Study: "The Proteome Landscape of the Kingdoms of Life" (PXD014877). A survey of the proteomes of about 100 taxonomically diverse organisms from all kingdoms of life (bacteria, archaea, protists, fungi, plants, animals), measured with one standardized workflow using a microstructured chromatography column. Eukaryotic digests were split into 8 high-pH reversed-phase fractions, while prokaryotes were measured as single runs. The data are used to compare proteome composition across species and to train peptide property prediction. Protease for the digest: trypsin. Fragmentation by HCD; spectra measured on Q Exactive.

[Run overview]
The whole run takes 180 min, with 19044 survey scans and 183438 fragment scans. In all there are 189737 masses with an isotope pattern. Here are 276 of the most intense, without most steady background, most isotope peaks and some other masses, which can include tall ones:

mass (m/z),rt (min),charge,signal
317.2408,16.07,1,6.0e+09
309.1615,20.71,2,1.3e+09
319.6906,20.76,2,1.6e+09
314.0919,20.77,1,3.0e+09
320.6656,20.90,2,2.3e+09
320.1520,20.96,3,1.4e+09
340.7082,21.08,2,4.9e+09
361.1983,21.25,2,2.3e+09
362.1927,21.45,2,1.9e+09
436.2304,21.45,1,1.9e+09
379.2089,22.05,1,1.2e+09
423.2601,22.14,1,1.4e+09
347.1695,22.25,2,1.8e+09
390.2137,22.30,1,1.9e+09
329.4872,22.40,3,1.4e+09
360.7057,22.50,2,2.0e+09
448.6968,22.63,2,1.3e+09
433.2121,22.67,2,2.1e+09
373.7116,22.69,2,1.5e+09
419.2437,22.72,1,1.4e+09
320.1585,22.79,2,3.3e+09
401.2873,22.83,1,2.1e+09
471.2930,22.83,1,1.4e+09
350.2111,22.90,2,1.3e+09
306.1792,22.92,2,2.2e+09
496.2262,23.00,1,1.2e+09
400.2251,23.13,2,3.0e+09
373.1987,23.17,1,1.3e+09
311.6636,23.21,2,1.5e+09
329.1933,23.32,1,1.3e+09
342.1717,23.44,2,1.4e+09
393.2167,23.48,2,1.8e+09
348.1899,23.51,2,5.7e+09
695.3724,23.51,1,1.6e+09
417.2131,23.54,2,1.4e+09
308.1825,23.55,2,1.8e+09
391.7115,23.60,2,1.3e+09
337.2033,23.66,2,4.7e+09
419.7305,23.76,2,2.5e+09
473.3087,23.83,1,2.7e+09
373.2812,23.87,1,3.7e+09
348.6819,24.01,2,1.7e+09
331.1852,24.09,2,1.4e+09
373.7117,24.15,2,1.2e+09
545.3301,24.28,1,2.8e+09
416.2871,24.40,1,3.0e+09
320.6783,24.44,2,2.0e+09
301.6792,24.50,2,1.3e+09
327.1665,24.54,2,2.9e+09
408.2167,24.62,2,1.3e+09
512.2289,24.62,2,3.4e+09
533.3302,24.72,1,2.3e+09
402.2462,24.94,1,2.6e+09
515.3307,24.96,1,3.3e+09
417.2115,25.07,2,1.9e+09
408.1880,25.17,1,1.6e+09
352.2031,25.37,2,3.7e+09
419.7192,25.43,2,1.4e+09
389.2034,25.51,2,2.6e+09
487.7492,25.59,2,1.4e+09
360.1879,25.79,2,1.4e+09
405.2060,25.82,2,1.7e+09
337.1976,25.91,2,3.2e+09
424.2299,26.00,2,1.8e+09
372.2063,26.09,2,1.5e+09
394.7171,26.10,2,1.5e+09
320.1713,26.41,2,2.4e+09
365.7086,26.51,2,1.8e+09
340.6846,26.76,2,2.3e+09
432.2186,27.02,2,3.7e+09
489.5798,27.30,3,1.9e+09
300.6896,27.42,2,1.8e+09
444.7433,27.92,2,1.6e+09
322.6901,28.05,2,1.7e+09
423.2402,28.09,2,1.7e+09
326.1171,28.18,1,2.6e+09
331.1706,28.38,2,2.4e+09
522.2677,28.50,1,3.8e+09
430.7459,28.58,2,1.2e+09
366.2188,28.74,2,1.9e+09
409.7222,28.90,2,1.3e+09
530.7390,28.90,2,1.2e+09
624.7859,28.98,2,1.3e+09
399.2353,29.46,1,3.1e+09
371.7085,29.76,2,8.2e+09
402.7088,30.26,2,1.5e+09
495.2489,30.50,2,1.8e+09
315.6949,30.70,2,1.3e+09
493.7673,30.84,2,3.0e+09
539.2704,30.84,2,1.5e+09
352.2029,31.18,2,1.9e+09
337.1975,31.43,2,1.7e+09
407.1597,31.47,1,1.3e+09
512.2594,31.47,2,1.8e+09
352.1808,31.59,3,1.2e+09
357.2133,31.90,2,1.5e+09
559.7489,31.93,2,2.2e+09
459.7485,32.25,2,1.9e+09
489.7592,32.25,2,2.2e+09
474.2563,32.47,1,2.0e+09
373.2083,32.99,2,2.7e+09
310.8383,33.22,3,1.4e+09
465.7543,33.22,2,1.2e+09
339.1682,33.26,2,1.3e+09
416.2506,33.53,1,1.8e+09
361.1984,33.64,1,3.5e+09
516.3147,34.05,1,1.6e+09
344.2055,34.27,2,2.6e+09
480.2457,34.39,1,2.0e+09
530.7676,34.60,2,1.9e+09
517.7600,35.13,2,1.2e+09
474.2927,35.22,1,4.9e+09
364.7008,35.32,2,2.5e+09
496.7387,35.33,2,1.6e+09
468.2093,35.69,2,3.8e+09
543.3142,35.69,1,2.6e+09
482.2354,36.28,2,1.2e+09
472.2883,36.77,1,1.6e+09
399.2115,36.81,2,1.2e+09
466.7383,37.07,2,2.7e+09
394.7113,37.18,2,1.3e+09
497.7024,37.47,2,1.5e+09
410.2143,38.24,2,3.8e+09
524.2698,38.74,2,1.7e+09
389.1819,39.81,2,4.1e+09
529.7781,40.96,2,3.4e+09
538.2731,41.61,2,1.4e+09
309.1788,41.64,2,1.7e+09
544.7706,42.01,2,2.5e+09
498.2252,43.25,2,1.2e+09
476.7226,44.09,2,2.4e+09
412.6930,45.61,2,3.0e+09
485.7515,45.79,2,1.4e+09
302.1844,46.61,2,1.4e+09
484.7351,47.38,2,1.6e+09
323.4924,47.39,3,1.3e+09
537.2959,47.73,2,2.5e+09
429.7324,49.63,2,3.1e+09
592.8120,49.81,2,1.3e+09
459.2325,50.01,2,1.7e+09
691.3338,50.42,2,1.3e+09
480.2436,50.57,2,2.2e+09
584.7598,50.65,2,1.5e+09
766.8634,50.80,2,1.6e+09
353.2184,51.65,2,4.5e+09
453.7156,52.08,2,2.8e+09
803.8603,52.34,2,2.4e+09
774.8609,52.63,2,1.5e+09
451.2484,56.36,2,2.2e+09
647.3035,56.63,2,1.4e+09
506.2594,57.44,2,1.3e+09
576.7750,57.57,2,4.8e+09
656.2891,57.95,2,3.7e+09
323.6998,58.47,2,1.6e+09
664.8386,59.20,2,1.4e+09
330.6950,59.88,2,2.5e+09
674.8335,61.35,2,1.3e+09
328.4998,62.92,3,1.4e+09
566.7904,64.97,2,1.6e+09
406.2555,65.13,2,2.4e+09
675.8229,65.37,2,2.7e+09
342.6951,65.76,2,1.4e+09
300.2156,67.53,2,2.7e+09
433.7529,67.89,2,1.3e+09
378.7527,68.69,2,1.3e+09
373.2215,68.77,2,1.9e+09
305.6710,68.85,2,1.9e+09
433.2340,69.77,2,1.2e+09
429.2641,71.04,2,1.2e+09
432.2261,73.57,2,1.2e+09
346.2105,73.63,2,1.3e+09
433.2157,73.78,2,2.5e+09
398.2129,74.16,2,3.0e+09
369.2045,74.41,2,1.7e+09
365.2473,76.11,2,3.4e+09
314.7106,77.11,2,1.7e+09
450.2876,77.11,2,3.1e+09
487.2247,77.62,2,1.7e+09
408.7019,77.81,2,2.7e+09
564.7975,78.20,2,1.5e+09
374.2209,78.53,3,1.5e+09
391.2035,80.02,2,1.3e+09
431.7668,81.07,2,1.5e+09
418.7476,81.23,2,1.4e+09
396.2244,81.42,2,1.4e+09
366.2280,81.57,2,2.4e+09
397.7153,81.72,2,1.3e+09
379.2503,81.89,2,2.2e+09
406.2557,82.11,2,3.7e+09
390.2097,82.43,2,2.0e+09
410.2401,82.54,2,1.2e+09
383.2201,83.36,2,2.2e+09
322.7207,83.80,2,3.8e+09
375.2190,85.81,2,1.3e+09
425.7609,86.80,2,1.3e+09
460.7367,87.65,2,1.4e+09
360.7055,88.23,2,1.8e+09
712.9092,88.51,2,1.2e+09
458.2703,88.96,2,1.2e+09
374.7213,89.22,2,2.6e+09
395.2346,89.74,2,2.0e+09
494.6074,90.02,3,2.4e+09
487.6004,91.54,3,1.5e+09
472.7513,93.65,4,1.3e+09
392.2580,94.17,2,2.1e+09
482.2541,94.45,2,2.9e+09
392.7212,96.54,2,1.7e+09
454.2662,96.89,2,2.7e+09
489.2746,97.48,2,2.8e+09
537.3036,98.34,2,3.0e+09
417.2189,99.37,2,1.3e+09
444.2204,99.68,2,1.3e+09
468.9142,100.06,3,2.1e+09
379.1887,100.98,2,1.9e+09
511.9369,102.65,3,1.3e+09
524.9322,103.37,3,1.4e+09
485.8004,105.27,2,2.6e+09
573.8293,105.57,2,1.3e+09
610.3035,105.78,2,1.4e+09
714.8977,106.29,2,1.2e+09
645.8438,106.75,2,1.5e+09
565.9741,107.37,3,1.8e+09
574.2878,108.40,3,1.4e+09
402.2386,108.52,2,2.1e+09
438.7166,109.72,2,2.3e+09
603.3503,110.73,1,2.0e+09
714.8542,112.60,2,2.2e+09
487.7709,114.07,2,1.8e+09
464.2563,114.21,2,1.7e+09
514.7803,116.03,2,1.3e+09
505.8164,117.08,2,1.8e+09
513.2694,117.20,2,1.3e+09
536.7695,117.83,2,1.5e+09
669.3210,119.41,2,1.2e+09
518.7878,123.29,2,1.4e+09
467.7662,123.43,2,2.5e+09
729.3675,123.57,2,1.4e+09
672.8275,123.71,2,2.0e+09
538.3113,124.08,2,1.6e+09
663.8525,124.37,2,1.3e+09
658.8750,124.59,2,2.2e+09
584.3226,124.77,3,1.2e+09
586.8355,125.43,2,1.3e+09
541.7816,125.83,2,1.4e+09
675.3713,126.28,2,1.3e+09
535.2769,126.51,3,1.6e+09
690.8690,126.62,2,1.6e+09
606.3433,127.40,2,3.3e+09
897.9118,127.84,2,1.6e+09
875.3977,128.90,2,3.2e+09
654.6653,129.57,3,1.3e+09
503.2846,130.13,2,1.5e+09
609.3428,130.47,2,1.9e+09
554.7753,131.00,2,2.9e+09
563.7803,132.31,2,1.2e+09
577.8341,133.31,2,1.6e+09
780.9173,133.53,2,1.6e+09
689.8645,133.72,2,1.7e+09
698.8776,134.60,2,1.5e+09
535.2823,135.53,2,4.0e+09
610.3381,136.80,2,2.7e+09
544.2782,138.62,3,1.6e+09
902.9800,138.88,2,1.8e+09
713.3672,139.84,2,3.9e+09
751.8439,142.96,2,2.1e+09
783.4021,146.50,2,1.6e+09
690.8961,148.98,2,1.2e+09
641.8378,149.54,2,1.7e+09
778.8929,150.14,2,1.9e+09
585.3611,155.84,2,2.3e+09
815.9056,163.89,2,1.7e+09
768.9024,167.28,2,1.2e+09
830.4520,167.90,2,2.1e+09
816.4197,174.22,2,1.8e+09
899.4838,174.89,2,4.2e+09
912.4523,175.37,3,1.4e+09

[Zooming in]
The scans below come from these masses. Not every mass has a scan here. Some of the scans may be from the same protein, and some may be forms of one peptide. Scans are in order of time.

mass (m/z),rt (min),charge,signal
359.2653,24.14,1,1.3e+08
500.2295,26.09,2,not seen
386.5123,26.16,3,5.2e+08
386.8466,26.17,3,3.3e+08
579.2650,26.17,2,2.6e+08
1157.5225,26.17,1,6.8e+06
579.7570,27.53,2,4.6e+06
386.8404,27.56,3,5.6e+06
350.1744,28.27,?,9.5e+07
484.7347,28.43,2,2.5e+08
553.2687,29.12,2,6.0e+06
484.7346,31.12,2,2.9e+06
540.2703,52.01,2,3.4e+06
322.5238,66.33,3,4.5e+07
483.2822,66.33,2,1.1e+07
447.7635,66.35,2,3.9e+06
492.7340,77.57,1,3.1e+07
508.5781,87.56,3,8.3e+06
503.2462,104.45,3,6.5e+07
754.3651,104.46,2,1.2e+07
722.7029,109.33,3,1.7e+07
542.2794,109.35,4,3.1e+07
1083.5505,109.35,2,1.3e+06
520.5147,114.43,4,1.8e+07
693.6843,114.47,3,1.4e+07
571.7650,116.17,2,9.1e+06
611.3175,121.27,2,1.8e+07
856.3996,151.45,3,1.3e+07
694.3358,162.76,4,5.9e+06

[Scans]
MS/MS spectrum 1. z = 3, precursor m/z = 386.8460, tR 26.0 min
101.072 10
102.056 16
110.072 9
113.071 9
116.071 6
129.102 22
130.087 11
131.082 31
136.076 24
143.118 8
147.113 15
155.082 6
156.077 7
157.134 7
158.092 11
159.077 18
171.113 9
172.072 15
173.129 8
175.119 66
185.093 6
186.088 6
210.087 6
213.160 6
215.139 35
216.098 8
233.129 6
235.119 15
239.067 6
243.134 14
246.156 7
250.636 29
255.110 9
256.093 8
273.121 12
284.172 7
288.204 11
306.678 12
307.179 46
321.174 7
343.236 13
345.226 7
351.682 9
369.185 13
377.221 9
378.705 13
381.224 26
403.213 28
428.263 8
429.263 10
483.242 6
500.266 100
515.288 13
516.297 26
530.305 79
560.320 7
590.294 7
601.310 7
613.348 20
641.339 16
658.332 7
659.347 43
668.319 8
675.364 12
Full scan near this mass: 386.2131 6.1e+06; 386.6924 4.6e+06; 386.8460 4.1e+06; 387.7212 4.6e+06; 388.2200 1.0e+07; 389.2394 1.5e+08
Fragment matches: y1 = 147.113; y2 = 284.172; y3 = 381.224; y5 = 641.339; y5++ = 321.174; b2 = 159.077; b3 = 273.121; y1-H2O = 129.102; y1-NH3 = 130.087; b3-H2O = 255.110; b3-NH3 = 256.093; a2 = 131.082; immonium E = 102.056; immonium H = 110.072; immonium Y = 136.076
Sequences that fit:
1) GTNEDPYPHK at M+1, secure, 99%
Source protein: Lysine--tRNA ligase (CHST4, A0A8V0Y121)

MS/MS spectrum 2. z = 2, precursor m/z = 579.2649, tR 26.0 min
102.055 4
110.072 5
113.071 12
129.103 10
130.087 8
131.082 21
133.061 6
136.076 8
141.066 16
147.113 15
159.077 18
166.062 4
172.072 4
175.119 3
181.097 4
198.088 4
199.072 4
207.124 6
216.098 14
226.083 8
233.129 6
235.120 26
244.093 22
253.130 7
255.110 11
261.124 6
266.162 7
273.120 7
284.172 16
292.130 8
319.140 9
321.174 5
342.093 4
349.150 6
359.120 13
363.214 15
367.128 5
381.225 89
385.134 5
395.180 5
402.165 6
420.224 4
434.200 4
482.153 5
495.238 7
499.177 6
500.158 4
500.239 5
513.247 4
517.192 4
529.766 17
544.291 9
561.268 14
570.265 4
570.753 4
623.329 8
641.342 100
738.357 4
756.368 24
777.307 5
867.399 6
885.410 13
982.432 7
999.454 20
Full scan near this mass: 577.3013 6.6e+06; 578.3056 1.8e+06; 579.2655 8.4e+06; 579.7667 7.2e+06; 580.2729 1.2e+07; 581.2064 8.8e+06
Fragment matches: y1 = 147.113; y2 = 284.172; y3 = 381.225; y4 = 544.291; y5 = 641.342; y5++ = 321.174; y6 = 756.368; y7 = 885.410; y8 = 999.454; b2 = 159.077; b3 = 273.120; b4 = 402.165; b5 = 517.192; b7 = 777.307; y1-H2O = 129.103; y1-NH3 = 130.087; y2-H2O = 266.162; y3-H2O = 363.214; y6-H2O = 738.357; y7-H2O = 867.399; y7-H2O++ = 434.200; y8-NH3 = 982.432; b2-H2O = 141.066; b3-H2O = 255.110; b4-NH3 = 385.134; b5-H2O = 499.177; b5-NH3 = 500.158; a2 = 131.082; p-H2O++ = 570.265; p-NH3++ = 570.753; TN-H2O internal = 198.088; PH-CO internal = 207.124; TN internal = 216.098; NE-H2O internal = 226.083; PY-CO internal = 233.129; PH internal = 235.120; NE internal = 244.093; PY internal = 261.124; NED internal = 359.120; PYPH internal = 495.238; immonium E = 102.055; immonium H = 110.072; immonium Y = 136.076
Sequences that fit:
1) GTNEDPYPHK, secure, 99%
Source protein: Lysine--tRNA ligase (CHST4, A0A8V0Y121)

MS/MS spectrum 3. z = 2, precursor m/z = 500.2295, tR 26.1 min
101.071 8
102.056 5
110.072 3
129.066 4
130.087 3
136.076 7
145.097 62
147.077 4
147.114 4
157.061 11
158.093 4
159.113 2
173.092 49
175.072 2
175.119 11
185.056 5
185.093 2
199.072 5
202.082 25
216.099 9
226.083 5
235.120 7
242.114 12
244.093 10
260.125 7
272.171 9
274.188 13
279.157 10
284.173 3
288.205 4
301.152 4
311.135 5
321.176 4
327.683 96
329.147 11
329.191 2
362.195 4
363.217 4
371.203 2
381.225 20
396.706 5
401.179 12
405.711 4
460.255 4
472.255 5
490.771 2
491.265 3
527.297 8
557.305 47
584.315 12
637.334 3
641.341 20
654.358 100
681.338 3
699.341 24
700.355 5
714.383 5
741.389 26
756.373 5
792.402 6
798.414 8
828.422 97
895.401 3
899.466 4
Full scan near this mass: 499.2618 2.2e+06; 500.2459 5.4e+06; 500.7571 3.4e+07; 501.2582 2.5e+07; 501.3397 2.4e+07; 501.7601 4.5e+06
Against scan 2, this peptide measures about 158.07 Da lighter. The peaks in common include that scan's y1, y2, y3, y5, y5++ and y6. Shifted by that mass: that scan's b4 to 244.093 (b2 here).
Fragment matches: y1 = 147.114; y2 = 284.173; y3 = 381.225; y5 = 641.341; y5++ = 321.176; y6 = 756.373; b2 = 244.093; y1-NH3 = 130.087; y3-H2O = 363.217; b2-H2O = 226.083; a2 = 216.099; immonium E = 102.056; immonium H = 110.072; immonium Y = 136.076
Sequences that fit:
1) NEDPYPHK, favoured, 70%
Source protein: Lysine--tRNA ligase (CHST4, A0A8V0Y121), if the peptide is right

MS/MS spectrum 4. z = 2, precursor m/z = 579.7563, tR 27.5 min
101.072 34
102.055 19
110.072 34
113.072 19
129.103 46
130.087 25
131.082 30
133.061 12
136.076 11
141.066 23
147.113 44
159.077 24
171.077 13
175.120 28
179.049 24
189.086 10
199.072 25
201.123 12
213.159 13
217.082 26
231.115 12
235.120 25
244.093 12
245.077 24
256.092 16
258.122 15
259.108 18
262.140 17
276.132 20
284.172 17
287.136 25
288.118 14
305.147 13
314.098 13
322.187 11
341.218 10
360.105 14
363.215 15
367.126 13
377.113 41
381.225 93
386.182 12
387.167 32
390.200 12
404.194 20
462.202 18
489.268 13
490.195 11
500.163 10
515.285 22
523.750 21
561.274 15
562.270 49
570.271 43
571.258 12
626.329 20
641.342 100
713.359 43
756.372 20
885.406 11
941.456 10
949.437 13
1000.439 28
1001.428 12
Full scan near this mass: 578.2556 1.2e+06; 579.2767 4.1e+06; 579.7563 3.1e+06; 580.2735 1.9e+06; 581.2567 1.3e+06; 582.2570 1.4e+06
Compared with scan 2, the neutral mass is about 0.98 Da heavier. Recurring here: that scan's b2, y1, y2, y3, y5, y6 and y7. Moved by the same mass: scan 2's y8 to 1000.439.
Fragment matches: y1 = 147.113; y2 = 284.172; y3 = 381.225; y5 = 641.342; y6 = 756.372; y7 = 885.406; y8 = 1000.439; b2 = 159.077; y1-H2O = 129.103; y1-NH3 = 130.087; y3-H2O = 363.215; b2-H2O = 141.066; b3-H2O = 256.092; b5-H2O = 500.163; a2 = 131.082; N(+0.98)ED internal = 360.105; immonium E = 102.055; immonium H = 110.072; immonium Y = 136.076
Sequences that fit:
1) GTN(+0.98)EDPYPHK, secure, 99%
Source protein: Lysine--tRNA ligase (CHST4, A0A8V0Y121)

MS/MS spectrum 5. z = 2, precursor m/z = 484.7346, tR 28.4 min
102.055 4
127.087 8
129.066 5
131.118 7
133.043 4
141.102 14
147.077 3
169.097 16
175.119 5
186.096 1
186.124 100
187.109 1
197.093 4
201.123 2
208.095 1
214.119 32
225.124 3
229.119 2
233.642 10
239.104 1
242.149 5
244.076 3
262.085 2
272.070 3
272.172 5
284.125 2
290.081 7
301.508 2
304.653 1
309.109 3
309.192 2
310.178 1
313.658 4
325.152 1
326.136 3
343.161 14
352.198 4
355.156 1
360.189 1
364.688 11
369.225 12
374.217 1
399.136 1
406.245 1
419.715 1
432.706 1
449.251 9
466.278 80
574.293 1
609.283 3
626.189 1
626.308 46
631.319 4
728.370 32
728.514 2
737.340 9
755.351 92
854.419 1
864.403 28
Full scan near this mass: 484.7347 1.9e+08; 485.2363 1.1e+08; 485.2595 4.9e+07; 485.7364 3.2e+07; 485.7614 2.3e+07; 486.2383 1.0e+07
Fragment matches: y1 = 175.119; y2 = 272.172; y3 = 369.225; y4 = 466.278; y4++ = 233.642; y5 = 626.308; y5++ = 313.658; y6 = 755.351; y7 = 854.419; b2 = 214.119; b3 = 343.161; y3-NH3 = 352.198; y4-NH3 = 449.251; y5-NH3 = 609.283; y6-H2O = 737.340; b2-NH3 = 197.093; b3-H2O = 325.152; b3-NH3 = 326.136; a2 = 186.124; VE-CO internal = 201.123; VE internal = 229.119; EC(+57.02)-CO internal = 262.085; EC(+57.02)-H2O internal = 272.070; EC(+57.02) internal = 290.081; immonium E = 102.055; immonium C(cam) = 133.043
Sequences that fit:
1) NVEC(+57.02)PPPR, secure, 99%
Source protein: Lysine--tRNA ligase (CHST4, A0A8V0Y121)

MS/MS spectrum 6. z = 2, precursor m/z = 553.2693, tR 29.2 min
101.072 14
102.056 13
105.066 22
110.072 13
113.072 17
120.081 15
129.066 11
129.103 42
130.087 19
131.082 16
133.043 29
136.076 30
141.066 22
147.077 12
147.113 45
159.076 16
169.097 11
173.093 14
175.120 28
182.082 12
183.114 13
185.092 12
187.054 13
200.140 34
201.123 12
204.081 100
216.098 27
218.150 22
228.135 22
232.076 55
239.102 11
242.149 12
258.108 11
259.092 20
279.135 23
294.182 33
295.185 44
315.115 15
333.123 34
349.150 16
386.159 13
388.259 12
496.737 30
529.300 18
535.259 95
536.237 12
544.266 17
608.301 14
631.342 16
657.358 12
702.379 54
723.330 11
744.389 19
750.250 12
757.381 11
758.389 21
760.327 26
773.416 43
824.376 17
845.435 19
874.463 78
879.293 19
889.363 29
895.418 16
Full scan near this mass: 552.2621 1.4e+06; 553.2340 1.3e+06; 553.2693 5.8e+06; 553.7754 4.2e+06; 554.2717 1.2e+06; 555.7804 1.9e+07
Fragment matches: y1 = 147.113; y2 = 218.150; y4 = 388.259; y6 = 631.342; y7 = 702.379; y8 = 773.416; y9 = 874.463; b2 = 232.076; b3 = 333.123; y1-H2O = 129.103; y1-NH3 = 130.087; y2-H2O = 200.140; y2-NH3 = 201.123; b3-H2O = 315.115; a1 = 133.043; a2 = 204.081; p-H2O++ = 544.266; AVA internal = 242.149; immonium Q = 101.072
Sequences that fit:
1) C(+57.02)ATAAQDAVAK, secure, 99%
Source protein: Kynurenine--oxoglutarate transaminase 1 (KYAT1, A0A8V1AH66)

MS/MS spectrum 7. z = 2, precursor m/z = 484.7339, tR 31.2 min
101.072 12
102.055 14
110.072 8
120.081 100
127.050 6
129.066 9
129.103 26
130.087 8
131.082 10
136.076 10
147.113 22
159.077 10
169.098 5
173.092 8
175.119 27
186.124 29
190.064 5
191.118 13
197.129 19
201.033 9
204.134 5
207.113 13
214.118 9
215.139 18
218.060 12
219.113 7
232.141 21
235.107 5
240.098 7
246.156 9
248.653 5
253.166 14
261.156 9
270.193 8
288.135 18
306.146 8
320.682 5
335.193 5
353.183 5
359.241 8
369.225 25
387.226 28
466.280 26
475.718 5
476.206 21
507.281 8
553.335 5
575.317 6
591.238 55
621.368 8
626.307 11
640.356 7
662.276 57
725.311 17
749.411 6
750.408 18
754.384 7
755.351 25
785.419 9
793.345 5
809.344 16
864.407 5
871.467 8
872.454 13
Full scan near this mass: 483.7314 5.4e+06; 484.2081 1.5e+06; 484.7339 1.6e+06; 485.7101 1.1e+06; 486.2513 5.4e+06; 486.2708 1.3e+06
The same precursor as scan 5, but 3 min later. Shared peaks include that scan's b2, y1, y3, y4, y5 and y6.
Fragment matches: y1 = 175.119; y3 = 369.225; y4 = 466.280; y5 = 626.307; y6 = 755.351; b2 = 214.118; a2 = 186.124; immonium E = 102.055
Sequences that fit:
1) NVEC(+57.02)PPPR, secure, 99%
Source protein: Lysine--tRNA ligase (CHST4, A0A8V0Y121)

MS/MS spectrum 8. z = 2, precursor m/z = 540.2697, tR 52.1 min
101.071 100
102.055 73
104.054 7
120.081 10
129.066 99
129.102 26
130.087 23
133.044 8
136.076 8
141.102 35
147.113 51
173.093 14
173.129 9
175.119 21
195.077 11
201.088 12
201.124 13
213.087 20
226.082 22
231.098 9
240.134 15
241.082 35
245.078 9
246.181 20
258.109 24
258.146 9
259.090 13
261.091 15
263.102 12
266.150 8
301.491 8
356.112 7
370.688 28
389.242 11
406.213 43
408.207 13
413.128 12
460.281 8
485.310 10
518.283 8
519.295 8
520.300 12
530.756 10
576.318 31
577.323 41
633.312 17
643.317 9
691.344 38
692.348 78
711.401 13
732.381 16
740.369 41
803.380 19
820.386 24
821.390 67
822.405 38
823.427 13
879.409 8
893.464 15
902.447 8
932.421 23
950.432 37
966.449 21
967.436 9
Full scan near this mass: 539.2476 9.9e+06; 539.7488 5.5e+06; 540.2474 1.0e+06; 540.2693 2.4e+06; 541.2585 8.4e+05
Fragment matches: y1 = 147.113; y3 = 389.242; y4 = 518.283; y5 = 633.312; y6 = 732.381; y7 = 879.409; y8 = 966.449; b2 = 201.124; y1-H2O = 129.102; y1-NH3 = 130.087; y2-H2O = 258.146; y8-CH4SO = 902.447; a2 = 173.129; immonium E = 102.055; immonium M = 104.054
Sequences that fit:
1) ISM(+15.99)VDELEK, probable, 90%
Source protein: Lysine--tRNA ligase (CHST4, A0A8V0Y121)

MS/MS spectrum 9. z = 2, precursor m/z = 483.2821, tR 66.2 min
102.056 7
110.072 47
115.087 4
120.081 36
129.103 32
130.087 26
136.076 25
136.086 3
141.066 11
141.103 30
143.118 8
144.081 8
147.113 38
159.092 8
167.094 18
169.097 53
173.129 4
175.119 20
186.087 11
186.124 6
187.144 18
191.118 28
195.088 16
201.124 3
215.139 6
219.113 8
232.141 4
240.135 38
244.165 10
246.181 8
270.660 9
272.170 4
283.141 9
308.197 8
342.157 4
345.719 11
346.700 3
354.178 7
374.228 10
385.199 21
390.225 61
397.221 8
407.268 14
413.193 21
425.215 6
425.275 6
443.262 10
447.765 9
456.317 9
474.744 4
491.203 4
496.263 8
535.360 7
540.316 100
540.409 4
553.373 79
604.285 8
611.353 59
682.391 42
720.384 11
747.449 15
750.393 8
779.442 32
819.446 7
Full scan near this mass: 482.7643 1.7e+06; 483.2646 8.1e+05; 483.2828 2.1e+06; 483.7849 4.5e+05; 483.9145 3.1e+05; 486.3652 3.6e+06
Fragment matches: y1 = 147.113; y2 = 246.181; y4 = 456.317; y5 = 553.373; y6++ = 345.719; y7 = 747.449; y7++ = 374.228; y8++ = 447.765; b2 = 219.113; b4 = 413.193; b7 = 720.384; b8 = 819.446; y1-H2O = 129.103; y1-NH3 = 130.087; a2 = 191.118; a4 = 385.199; PPL internal = 308.197; FGH internal = 342.157; PPLV internal = 407.268; immonium H = 110.072; immonium F = 120.081
Sequences that fit:
1) AFGHPPLVK, secure, 99%
Source protein: Kynurenine--oxoglutarate transaminase 1 (KYAT1, A0A8V1AH66)

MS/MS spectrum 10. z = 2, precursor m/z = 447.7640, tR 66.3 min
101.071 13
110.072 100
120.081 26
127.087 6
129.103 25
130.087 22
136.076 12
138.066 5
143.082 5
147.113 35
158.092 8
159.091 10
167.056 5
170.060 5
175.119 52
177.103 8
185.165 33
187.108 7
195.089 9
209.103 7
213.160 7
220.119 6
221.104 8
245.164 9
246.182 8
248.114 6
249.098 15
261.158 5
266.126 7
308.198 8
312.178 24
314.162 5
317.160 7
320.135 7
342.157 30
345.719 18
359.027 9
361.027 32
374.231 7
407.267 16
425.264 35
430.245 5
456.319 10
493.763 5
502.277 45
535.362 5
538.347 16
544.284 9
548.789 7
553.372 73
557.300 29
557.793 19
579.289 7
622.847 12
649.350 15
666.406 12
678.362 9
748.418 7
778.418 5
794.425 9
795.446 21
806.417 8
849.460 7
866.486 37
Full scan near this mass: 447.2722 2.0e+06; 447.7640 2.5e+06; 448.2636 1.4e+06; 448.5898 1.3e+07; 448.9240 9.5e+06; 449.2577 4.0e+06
Compared with scan 9, the neutral mass is about 71.04 Da lighter. The two peak together, so the shorter may have broken off the longer in the ion source. The peaks in common include that scan's y1, y2, y4, y5, y6++ and y7++. Shifted by that mass: that scan's b4 to 342.157 (b3 here), b7 to 649.350 (b6 here), b8 to 748.418 (b7 here).
Fragment matches: y1 = 147.113; y2 = 246.182; y4 = 456.319; y5 = 553.372; y6++ = 345.719; y7++ = 374.231; b3 = 342.157; b6 = 649.350; b7 = 748.418; y1-H2O = 129.103; y1-NH3 = 130.087; a2 = 177.103; a3 = 314.162; PPL internal = 308.198; PPLV internal = 407.267; immonium H = 110.072; immonium F = 120.081
Sequences that fit:
1) FGHPPLVK, secure, 99%
Source protein: Kynurenine--oxoglutarate transaminase 1 (KYAT1, A0A8V1AH66)

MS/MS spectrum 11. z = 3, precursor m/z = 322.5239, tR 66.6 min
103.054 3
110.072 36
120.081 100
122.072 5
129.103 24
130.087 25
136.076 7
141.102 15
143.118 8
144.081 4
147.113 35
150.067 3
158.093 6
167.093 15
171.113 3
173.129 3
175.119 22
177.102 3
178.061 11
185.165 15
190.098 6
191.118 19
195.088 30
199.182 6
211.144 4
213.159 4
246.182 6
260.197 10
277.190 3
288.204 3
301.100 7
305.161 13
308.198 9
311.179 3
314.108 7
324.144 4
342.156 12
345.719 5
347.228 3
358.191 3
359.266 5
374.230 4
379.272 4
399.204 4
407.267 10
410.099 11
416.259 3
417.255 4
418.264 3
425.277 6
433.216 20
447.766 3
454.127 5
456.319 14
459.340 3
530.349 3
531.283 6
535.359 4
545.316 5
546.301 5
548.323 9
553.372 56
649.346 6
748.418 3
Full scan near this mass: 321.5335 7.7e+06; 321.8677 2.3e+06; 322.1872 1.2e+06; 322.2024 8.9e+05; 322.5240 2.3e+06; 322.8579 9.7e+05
Same neutral mass as scan 9, in a different charge state and at about the same time. Shared peaks include scan 9's y1, y2, y4, y5, y6++, y7++ and y8++.
Fragment matches: y1 = 147.113; y2 = 246.182; y3 = 359.266; y4 = 456.319; y5 = 553.372; y5++ = 277.190; y6++ = 345.719; y7++ = 374.230; y8++ = 447.766; y1-H2O = 129.103; y1-NH3 = 130.087; a2 = 191.118; GH-CO internal = 167.093; LV-CO internal = 185.165; GH internal = 195.088; PL internal = 211.144; LV internal = 213.159; PPL internal = 308.198; FGH internal = 342.156; PPLV internal = 407.267; immonium H = 110.072; immonium F = 120.081
Sequences that fit:
1) AFGHPPLVK, secure, 99%
Source protein: Kynurenine--oxoglutarate transaminase 1 (KYAT1, A0A8V1AH66)

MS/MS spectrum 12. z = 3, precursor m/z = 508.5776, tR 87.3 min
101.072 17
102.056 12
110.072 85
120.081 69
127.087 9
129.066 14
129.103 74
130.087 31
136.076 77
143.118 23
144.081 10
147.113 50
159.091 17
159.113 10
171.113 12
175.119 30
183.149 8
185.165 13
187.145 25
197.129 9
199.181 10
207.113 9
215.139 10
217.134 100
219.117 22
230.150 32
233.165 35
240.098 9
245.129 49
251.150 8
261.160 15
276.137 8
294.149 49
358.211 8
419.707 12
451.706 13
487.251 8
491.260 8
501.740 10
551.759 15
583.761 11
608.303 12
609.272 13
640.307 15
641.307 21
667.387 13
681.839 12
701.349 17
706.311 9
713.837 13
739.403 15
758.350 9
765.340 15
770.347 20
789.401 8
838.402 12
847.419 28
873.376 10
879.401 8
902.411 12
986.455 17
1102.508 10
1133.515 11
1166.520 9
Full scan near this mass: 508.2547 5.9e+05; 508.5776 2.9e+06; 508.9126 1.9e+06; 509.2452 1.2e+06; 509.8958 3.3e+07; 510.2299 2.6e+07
Fragment matches: y1 = 147.113; y2 = 294.149; y6 = 765.340; y7 = 902.411; y7++ = 451.706; y9 = 1166.520; y9++ = 583.761; y10++ = 640.307; y11++ = 713.837; b2 = 245.129; b3 = 358.211; b8++ = 501.740; y1-H2O = 129.103; y1-NH3 = 130.087; y2-CH4SO = 230.150; y2-H2O = 276.137; y6-CH4SO = 701.349; y7-CH4SO = 838.402; y7-CH4SO++ = 419.707; y9-CH4SO++ = 551.759; y10-CH4SO++ = 608.303; y11-CH4SO++ = 681.839; a2 = 217.134; IT-CO internal = 187.145; IT-H2O internal = 197.129; IT internal = 215.139; FI-CO internal = 233.165; FI internal = 261.160; immonium E = 102.056; immonium H = 110.072; immonium F = 120.081; immonium Y = 136.076
Sequences that fit:
1) PFITYHNELDM(+15.99)K, secure, 99%
Source protein: Lysine--tRNA ligase (CHST4, A0A8V0Y121)

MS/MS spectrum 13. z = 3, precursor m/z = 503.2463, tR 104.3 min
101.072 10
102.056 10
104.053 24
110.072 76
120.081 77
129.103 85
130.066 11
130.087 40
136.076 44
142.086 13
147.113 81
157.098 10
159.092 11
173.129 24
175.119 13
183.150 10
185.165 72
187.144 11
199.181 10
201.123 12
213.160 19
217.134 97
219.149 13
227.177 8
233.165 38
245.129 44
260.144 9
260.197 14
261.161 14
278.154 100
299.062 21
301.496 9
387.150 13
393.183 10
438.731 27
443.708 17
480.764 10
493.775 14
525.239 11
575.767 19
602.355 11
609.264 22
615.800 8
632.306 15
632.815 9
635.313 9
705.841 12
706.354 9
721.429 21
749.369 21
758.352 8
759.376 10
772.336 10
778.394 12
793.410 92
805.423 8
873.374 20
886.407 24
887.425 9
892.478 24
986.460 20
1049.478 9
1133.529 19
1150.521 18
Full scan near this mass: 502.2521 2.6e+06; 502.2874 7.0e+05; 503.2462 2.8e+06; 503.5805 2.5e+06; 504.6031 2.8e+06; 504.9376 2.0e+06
Against scan 12, the neutral mass is about 15.99 Da lighter. The peaks in common include scan 12's b2 and y1. Moved by the same mass, divided by the ion's charge: scan 12's y2 to 278.154, y7 to 886.407, y7++ to 443.708, y9 to 1150.521, y9++ to 575.767.
Fragment matches: y1 = 147.113; y2 = 278.154; y3 = 393.183; y5 = 635.313; y7 = 886.407; y7++ = 443.708; y8 = 1049.478; y8++ = 525.239; y9 = 1150.521; y9++ = 575.767; y10++ = 632.306; y11++ = 705.841; b2 = 245.129; b6 = 759.376; b10++ = 615.800; y1-H2O = 129.103; y1-NH3 = 130.087; y2-H2O = 260.144; a2 = 217.134; FI-CO internal = 233.165; FI internal = 261.161; immonium E = 102.056; immonium M = 104.053; immonium H = 110.072; immonium F = 120.081; immonium Y = 136.076
Sequences that fit:
1) PFITYHNELDMK, secure, 99%
Source protein: Lysine--tRNA ligase (CHST4, A0A8V0Y121)

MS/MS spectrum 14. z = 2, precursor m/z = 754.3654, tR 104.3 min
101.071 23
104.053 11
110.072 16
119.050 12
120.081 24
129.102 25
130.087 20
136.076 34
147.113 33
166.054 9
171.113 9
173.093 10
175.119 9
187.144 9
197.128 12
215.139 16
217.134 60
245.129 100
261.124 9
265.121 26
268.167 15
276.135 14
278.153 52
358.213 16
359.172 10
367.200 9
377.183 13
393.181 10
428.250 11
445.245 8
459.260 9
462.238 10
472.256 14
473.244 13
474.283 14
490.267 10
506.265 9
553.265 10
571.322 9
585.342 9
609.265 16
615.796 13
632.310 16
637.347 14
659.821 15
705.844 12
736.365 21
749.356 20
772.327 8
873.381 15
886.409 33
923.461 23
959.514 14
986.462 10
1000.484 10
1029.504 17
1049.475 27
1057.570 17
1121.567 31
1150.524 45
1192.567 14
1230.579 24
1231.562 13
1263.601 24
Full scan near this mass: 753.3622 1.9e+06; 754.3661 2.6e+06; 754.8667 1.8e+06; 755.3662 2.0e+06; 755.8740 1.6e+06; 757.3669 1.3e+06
Same neutral mass as scan 13, in a different charge state and at about the same time. The peaks in common include that scan's y1, y2, y3, y7, y8, y9, y10++ and y11++.
Fragment matches: y1 = 147.113; y2 = 278.153; y3 = 393.181; y4 = 506.265; y6 = 749.356; y7 = 886.409; y8 = 1049.475; y9 = 1150.524; y10 = 1263.601; y10++ = 632.310; y11++ = 705.844; b2 = 245.129; b3 = 358.213; b4 = 459.260; b10 = 1230.579; b10++ = 615.796; y1-H2O = 129.102; y1-NH3 = 130.087; y2-NH3 = 261.124; a2 = 217.134; IT-CO internal = 187.144; IT-H2O internal = 197.128; IT internal = 215.139; TY internal = 265.121; immonium M = 104.053; immonium H = 110.072; immonium F = 120.081; immonium Y = 136.076
Sequences that fit:
1) PFITYHNELDMK, secure, 99%
Source protein: Lysine--tRNA ligase (CHST4, A0A8V0Y121)

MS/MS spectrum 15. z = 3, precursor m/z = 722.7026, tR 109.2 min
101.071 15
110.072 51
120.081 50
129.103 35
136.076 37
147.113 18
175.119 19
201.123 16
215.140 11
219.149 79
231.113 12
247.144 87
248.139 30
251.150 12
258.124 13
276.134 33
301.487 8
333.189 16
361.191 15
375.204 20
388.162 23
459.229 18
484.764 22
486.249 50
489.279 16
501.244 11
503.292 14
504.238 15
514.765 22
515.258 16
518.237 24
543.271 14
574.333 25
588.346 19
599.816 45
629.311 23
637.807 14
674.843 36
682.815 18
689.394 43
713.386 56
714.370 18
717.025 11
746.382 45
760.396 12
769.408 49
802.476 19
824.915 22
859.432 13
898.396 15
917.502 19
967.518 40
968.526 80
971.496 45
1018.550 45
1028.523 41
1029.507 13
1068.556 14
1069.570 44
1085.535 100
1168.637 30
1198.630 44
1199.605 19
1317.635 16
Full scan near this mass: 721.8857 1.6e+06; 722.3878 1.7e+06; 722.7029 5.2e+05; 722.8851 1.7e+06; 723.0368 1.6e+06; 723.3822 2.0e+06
Fragment matches: y1 = 175.119; y5 = 489.279; y6 = 588.346; y7 = 689.394; y8 = 802.476; y9 = 917.502; y10 = 1018.550; y15++ = 769.408; b3 = 388.162; b4 = 501.244; b5 = 629.311; b8 = 898.396; b9++ = 518.237; b12++ = 682.815; y15-H2O++ = 760.396; y16-NH3++ = 824.915; p-NH3+++ = 717.025; immonium Q = 101.071; immonium H = 110.072; immonium Y = 136.076
Sequences that fit:
1) YSHLQPGDHLTDITVSVAGR, secure, 99%
Source protein: Lysine--tRNA ligase (CHST4, A0A8V0Y121)

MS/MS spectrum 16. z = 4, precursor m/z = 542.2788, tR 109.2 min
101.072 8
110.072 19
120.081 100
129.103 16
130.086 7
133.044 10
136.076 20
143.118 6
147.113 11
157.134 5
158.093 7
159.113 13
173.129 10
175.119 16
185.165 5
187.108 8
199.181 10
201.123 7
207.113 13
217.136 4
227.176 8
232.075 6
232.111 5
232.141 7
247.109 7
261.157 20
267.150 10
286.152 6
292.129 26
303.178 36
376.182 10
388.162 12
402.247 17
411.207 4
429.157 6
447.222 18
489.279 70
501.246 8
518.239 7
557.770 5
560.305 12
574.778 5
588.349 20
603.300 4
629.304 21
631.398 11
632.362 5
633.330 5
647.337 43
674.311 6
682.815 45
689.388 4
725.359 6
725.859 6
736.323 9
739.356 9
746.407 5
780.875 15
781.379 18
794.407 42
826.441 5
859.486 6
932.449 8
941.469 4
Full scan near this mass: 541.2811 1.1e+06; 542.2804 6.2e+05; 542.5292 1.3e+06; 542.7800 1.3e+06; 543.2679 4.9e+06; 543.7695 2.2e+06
The same neutral mass as scan 15, in a different charge state and at about the same time. Recurring here: scan 15's b3, b4, b5, b9++, b12++, y1, y5 and y6.
Fragment matches: y1 = 175.119; y2 = 232.141; y3 = 303.178; y4 = 402.247; y5 = 489.279; y6 = 588.349; b3 = 388.162; b4 = 501.246; b5 = 629.304; b9++ = 518.239; b10++ = 574.778; b12++ = 682.815; b13++ = 739.356; y1-NH3 = 158.093; y3-NH3 = 286.152; b14-H2O++ = 780.875; VS-CO internal = 159.113; TV-CO internal = 173.129; VS internal = 187.108; TV internal = 201.123; immonium Q = 101.072; immonium H = 110.072; immonium Y = 136.076; b14-H2O++ M+1 = 781.379
Sequences that fit:
1) YSHLQPGDHLTDITVSVAGR, secure, 99%
Source protein: Lysine--tRNA ligase (CHST4, A0A8V0Y121)

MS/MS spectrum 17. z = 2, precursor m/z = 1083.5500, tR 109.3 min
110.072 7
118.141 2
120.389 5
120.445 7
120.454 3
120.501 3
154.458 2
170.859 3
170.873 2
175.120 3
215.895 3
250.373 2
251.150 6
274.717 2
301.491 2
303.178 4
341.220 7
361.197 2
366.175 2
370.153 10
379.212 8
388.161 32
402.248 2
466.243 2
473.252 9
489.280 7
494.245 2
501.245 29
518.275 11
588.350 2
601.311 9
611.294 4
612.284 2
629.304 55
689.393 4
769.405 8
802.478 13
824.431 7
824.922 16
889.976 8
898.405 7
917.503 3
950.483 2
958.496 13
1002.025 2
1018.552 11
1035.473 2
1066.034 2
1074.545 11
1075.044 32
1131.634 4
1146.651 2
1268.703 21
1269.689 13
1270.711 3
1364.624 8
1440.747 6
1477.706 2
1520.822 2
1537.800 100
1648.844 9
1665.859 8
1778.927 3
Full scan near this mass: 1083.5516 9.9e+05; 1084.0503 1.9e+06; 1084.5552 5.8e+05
The same neutral mass as scan 15, in a different charge state and at about the same time. Shared peaks include scan 15's y1, y5, y6, y7, y8, y9, y10 and y15++.
Fragment matches: y1 = 175.120; y3 = 303.178; y4 = 402.248; y5 = 489.280; y6 = 588.350; y7 = 689.393; y8 = 802.478; y9 = 917.503; y10 = 1018.552; y11 = 1131.634; y12 = 1268.703; y14 = 1440.747; y15 = 1537.800; y15++ = 769.405; y16 = 1665.859; y17 = 1778.927; y17++ = 889.976; y18++ = 958.496; y19++ = 1002.025; b3 = 388.161; b4 = 501.245; b5 = 629.304; b8 = 898.405; b9 = 1035.473; b12 = 1364.624; b13 = 1477.706; y16-NH3 = 1648.844; y16-H2O++ = 824.431; y16-NH3++ = 824.922; b3-H2O = 370.153; b5-H2O = 611.294; b5-NH3 = 612.284; a4 = 473.252; a5 = 601.311; p-H2O++ = 1074.545; p-NH3++ = 1075.044; HL internal = 251.150; DHL internal = 366.175; HLQ internal = 379.212; SHLQ internal = 466.243; immonium H = 110.072
Sequences that fit:
1) YSHLQPGDHLTDITVSVAGR, secure, 99%
Source protein: Lysine--tRNA ligase (CHST4, A0A8V0Y121)

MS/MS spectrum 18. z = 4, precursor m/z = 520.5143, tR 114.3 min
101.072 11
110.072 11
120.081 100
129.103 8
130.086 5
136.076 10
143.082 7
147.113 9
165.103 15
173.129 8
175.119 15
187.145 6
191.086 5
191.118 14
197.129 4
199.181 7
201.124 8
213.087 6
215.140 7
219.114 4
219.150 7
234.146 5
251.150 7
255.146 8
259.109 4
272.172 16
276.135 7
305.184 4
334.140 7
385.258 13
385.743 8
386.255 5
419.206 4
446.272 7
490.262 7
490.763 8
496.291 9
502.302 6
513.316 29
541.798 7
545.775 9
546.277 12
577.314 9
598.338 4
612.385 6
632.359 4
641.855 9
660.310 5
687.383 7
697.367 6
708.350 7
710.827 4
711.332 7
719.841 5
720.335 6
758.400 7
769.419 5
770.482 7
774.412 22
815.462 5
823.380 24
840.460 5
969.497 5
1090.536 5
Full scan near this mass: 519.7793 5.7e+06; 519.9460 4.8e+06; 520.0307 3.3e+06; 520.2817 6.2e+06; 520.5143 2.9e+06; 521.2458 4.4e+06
Fragment matches: y1 = 175.119; y2 = 272.172; y3 = 385.258; y4 = 513.316; y5 = 612.385; y2-NH3 = 255.146; y4-NH3 = 496.291; a2 = 215.140; immonium Q = 101.072; immonium H = 110.072; immonium F = 120.081; immonium Y = 136.076
Sequences that fit:
1) ELEHYGKPDSYFVQLPR at M+1, probable, 90%
Source protein: Kynurenine--oxoglutarate transaminase 1 (KYAT1, A0A8V1AH66)

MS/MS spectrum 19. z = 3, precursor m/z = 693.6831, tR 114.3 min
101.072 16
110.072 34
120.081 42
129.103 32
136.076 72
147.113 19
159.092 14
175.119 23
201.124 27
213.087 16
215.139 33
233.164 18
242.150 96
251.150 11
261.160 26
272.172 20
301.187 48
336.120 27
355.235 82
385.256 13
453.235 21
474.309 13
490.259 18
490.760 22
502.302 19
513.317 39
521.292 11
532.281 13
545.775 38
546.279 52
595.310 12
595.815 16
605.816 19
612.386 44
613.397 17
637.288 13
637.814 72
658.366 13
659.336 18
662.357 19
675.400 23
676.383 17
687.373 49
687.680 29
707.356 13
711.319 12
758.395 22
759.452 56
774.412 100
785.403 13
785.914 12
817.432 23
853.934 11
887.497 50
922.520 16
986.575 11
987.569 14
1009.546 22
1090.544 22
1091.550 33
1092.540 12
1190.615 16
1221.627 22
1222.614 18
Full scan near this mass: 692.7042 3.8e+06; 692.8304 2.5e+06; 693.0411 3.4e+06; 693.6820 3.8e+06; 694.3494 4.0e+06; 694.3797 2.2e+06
Fragment matches: y1 = 175.119; y2 = 272.172; y3 = 385.256; y4 = 513.317; y5 = 612.386; y6 = 759.452; y7 = 922.520; y8 = 1009.546; y10 = 1221.627; y13++ = 785.403; y14++ = 853.934; a2 = 215.139; p-NH3+++ = 687.680; immonium Q = 101.072; immonium H = 110.072; immonium F = 120.081; immonium Y = 136.076
Sequences that fit:
1) ELEHYGKPDSYFVQLPR at M+1, secure, 99%
Source protein: Kynurenine--oxoglutarate transaminase 1 (KYAT1, A0A8V1AH66)

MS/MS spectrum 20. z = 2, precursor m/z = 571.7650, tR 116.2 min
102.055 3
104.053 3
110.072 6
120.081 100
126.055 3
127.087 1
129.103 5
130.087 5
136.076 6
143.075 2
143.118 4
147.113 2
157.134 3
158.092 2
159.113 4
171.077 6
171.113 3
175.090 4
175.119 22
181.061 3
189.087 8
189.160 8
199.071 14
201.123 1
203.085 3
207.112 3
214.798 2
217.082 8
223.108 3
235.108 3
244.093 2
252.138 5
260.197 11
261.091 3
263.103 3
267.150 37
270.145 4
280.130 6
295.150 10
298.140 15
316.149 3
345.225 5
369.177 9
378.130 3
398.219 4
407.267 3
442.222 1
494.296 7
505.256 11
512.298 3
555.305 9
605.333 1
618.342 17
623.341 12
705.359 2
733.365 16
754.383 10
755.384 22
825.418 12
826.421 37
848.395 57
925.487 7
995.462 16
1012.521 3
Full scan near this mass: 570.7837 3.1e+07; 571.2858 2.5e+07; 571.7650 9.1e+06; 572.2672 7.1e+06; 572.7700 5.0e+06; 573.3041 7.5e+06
Fragment matches: y1 = 175.119; y3 = 345.225; y4 = 505.256; y5 = 618.342; y6 = 733.365; y7 = 848.395; y8 = 995.462; y1-NH3 = 158.092; a2 = 267.150; AV-CO internal = 143.118; AV internal = 171.113; FD-CO internal = 235.108; FD internal = 263.103; FDD internal = 378.130; immonium F = 120.081
Sequences that fit:
1) FFDDLC(+57.02)AVR, probable, 90%
Source protein: Lysine--tRNA ligase (CHST4, A0A8V0Y121)

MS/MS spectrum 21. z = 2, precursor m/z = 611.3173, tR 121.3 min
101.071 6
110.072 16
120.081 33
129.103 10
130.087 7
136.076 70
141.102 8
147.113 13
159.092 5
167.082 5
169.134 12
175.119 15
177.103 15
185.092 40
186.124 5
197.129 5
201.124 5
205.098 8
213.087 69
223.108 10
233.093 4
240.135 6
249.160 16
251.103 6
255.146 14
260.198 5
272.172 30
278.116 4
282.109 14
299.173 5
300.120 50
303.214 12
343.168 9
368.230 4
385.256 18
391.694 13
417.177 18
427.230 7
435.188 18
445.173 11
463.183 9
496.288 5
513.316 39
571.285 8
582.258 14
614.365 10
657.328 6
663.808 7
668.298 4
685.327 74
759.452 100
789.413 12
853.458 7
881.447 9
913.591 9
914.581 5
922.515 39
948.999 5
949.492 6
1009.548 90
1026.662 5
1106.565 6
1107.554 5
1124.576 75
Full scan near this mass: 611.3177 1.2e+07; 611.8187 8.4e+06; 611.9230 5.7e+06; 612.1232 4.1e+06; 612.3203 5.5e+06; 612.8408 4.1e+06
Fragment matches: y1 = 175.119; y2 = 272.172; y3 = 385.256; y4 = 513.316; y6 = 759.452; y7 = 922.515; y8 = 1009.548; y9 = 1124.576; b2 = 213.087; b3 = 300.120; b4 = 463.183; y2-NH3 = 255.146; y3-NH3 = 368.230; y4-NH3 = 496.288; y9-H2O = 1106.565; y9-NH3 = 1107.554; b3-H2O = 282.109; b4-H2O = 445.173; a2 = 185.092; a4 = 435.188; SY-CO internal = 223.108; SY-H2O internal = 233.093; SY internal = 251.103; immonium Q = 101.071; immonium F = 120.081; immonium Y = 136.076
Sequences that fit:
1) PDSYFVQLPR, secure, 99%
Source protein: Kynurenine--oxoglutarate transaminase 1 (KYAT1, A0A8V1AH66)

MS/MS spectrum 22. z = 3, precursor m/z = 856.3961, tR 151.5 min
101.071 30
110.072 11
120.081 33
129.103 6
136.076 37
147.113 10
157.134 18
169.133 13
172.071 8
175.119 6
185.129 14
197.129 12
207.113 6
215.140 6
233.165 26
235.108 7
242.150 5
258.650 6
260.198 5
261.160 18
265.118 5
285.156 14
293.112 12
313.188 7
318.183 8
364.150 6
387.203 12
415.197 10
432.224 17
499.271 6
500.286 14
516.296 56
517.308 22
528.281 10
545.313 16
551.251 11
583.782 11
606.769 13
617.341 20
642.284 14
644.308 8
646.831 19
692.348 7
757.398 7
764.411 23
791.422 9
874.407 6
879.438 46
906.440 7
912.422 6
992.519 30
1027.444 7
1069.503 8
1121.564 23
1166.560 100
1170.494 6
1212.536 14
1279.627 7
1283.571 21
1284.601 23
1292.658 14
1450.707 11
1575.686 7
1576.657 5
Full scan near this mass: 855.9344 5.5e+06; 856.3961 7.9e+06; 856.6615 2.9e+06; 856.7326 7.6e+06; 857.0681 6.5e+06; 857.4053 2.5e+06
Fragment matches: y1 = 175.119; y4 = 516.296; y4++ = 258.650; y5 = 617.341; y6 = 764.411; y7 = 879.438; y8 = 992.519; y9 = 1121.564; b2 = 215.140; b8 = 912.422; b9 = 1027.444; b11 = 1212.536; b11++ = 606.769; b12 = 1283.571; b12++ = 642.284; b14 = 1575.686; y4-NH3 = 499.271; b2-H2O = 197.129; AY-CO internal = 207.113; AY internal = 235.108; TY internal = 265.118; YE internal = 293.112; AYE internal = 364.150; immonium Q = 101.071; immonium H = 110.072; immonium F = 120.081; immonium Y = 136.076
Sequences that fit:
1) ITYHPDGQDGQAYEIDFTPPFR, secure, 99%
Source protein: Lysine--tRNA ligase (CHST4, A0A8V0Y121)

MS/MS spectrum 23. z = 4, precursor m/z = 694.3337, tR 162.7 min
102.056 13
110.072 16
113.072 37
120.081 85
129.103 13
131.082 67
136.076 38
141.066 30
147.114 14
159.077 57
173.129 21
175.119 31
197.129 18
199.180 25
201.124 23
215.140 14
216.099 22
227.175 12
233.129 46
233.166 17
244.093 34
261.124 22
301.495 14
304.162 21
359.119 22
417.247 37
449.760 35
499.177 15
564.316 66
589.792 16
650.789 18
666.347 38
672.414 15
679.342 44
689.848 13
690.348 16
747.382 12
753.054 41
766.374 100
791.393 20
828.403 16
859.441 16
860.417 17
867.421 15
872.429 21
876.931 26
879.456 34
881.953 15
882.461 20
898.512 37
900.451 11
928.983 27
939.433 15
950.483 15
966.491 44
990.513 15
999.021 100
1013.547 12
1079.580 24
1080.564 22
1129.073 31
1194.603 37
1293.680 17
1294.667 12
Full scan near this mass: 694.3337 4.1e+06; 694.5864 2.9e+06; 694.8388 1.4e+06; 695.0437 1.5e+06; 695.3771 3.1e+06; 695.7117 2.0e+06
Fragment matches: y1 = 175.119; y2 = 304.162; y3 = 417.247; y4 = 564.316; y5 = 679.342; y6 = 766.374; y7 = 879.456; y8 = 966.491; y9 = 1079.580; y10 = 1194.603; y11 = 1293.680; y14++ = 882.461; b2 = 159.077; y16-H2O++ = 990.513; b2-H2O = 141.066; b5-H2O = 499.177; b16-H2O++ = 939.433; a2 = 131.082; LS-CO internal = 173.129; LS internal = 201.124; TN internal = 216.099; PY-CO internal = 233.129; NE internal = 244.093; PY internal = 261.124; NED internal = 359.119; PYPHK(+58.01)F internal = 828.403; immonium E = 102.056; immonium H = 110.072; immonium F = 120.081; immonium Y = 136.076
Sequences that fit:
1) GTNEDPYPHK(+58.01)FHVDLSLSDFIER, favoured, 70%
Source protein: Lysine--tRNA ligase (CHST4, A0A8V0Y121), if the peptide is right

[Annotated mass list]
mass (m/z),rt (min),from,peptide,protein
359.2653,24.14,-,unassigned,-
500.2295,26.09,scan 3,NEDPYPHK (uncertain),"CHST4, if the peptide is right"
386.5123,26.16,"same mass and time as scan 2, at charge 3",GTNEDPYPHK,CHST4
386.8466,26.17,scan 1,GTNEDPYPHK at M+1,CHST4
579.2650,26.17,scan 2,GTNEDPYPHK,CHST4
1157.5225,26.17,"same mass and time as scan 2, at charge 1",GTNEDPYPHK,CHST4
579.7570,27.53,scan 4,GTN(+0.98)EDPYPHK,CHST4
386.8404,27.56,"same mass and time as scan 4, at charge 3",GTN(+0.98)EDPYPHK,CHST4
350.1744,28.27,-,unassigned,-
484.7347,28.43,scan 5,NVEC(+57.02)PPPR,CHST4
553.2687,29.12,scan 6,C(+57.02)ATAAQDAVAK,KYAT1
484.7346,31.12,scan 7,NVEC(+57.02)PPPR,CHST4
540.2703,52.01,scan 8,ISM(+15.99)VDELEK,CHST4
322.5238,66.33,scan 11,AFGHPPLVK,KYAT1
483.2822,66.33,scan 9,AFGHPPLVK,KYAT1
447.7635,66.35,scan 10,FGHPPLVK,KYAT1
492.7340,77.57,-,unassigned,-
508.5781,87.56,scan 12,PFITYHNELDM(+15.99)K,CHST4
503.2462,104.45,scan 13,PFITYHNELDMK,CHST4
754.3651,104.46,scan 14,PFITYHNELDMK,CHST4
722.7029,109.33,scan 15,YSHLQPGDHLTDITVSVAGR,CHST4
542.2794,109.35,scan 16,YSHLQPGDHLTDITVSVAGR,CHST4
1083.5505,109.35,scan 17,YSHLQPGDHLTDITVSVAGR,CHST4
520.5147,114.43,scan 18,ELEHYGKPDSYFVQLPR at M+1,KYAT1
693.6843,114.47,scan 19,ELEHYGKPDSYFVQLPR at M+1,KYAT1
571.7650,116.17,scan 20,FFDDLC(+57.02)AVR,CHST4
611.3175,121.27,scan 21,PDSYFVQLPR,KYAT1
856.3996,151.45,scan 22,ITYHPDGQDGQAYEIDFTPPFR,CHST4
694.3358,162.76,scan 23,GTNEDPYPHK(+58.01)FHVDLSLSDFIER (uncertain),"CHST4, if the peptide is right"

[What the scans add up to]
- Scans 1, 2, 4, 5, 7, 8, 12, 13, 14, 15, 16, 17, 20 and 22: 7 peptides of Lysine--tRNA ligase (CHST4, A0A8V0Y121). These scans cover residues 174-183, 197-216, 367-378, 456-477, 479-487 and 507-523 of its 678 residues. Scans 3 and 23 may belong here too.
- Scans 6, 9, 10, 11, 18, 19 and 21: 5 peptides of Kynurenine--oxoglutarate transaminase 1 (KYAT1, A0A8V1AH66). These scans cover residues 98-106, 312-322 and 327-343 of its 456 residues.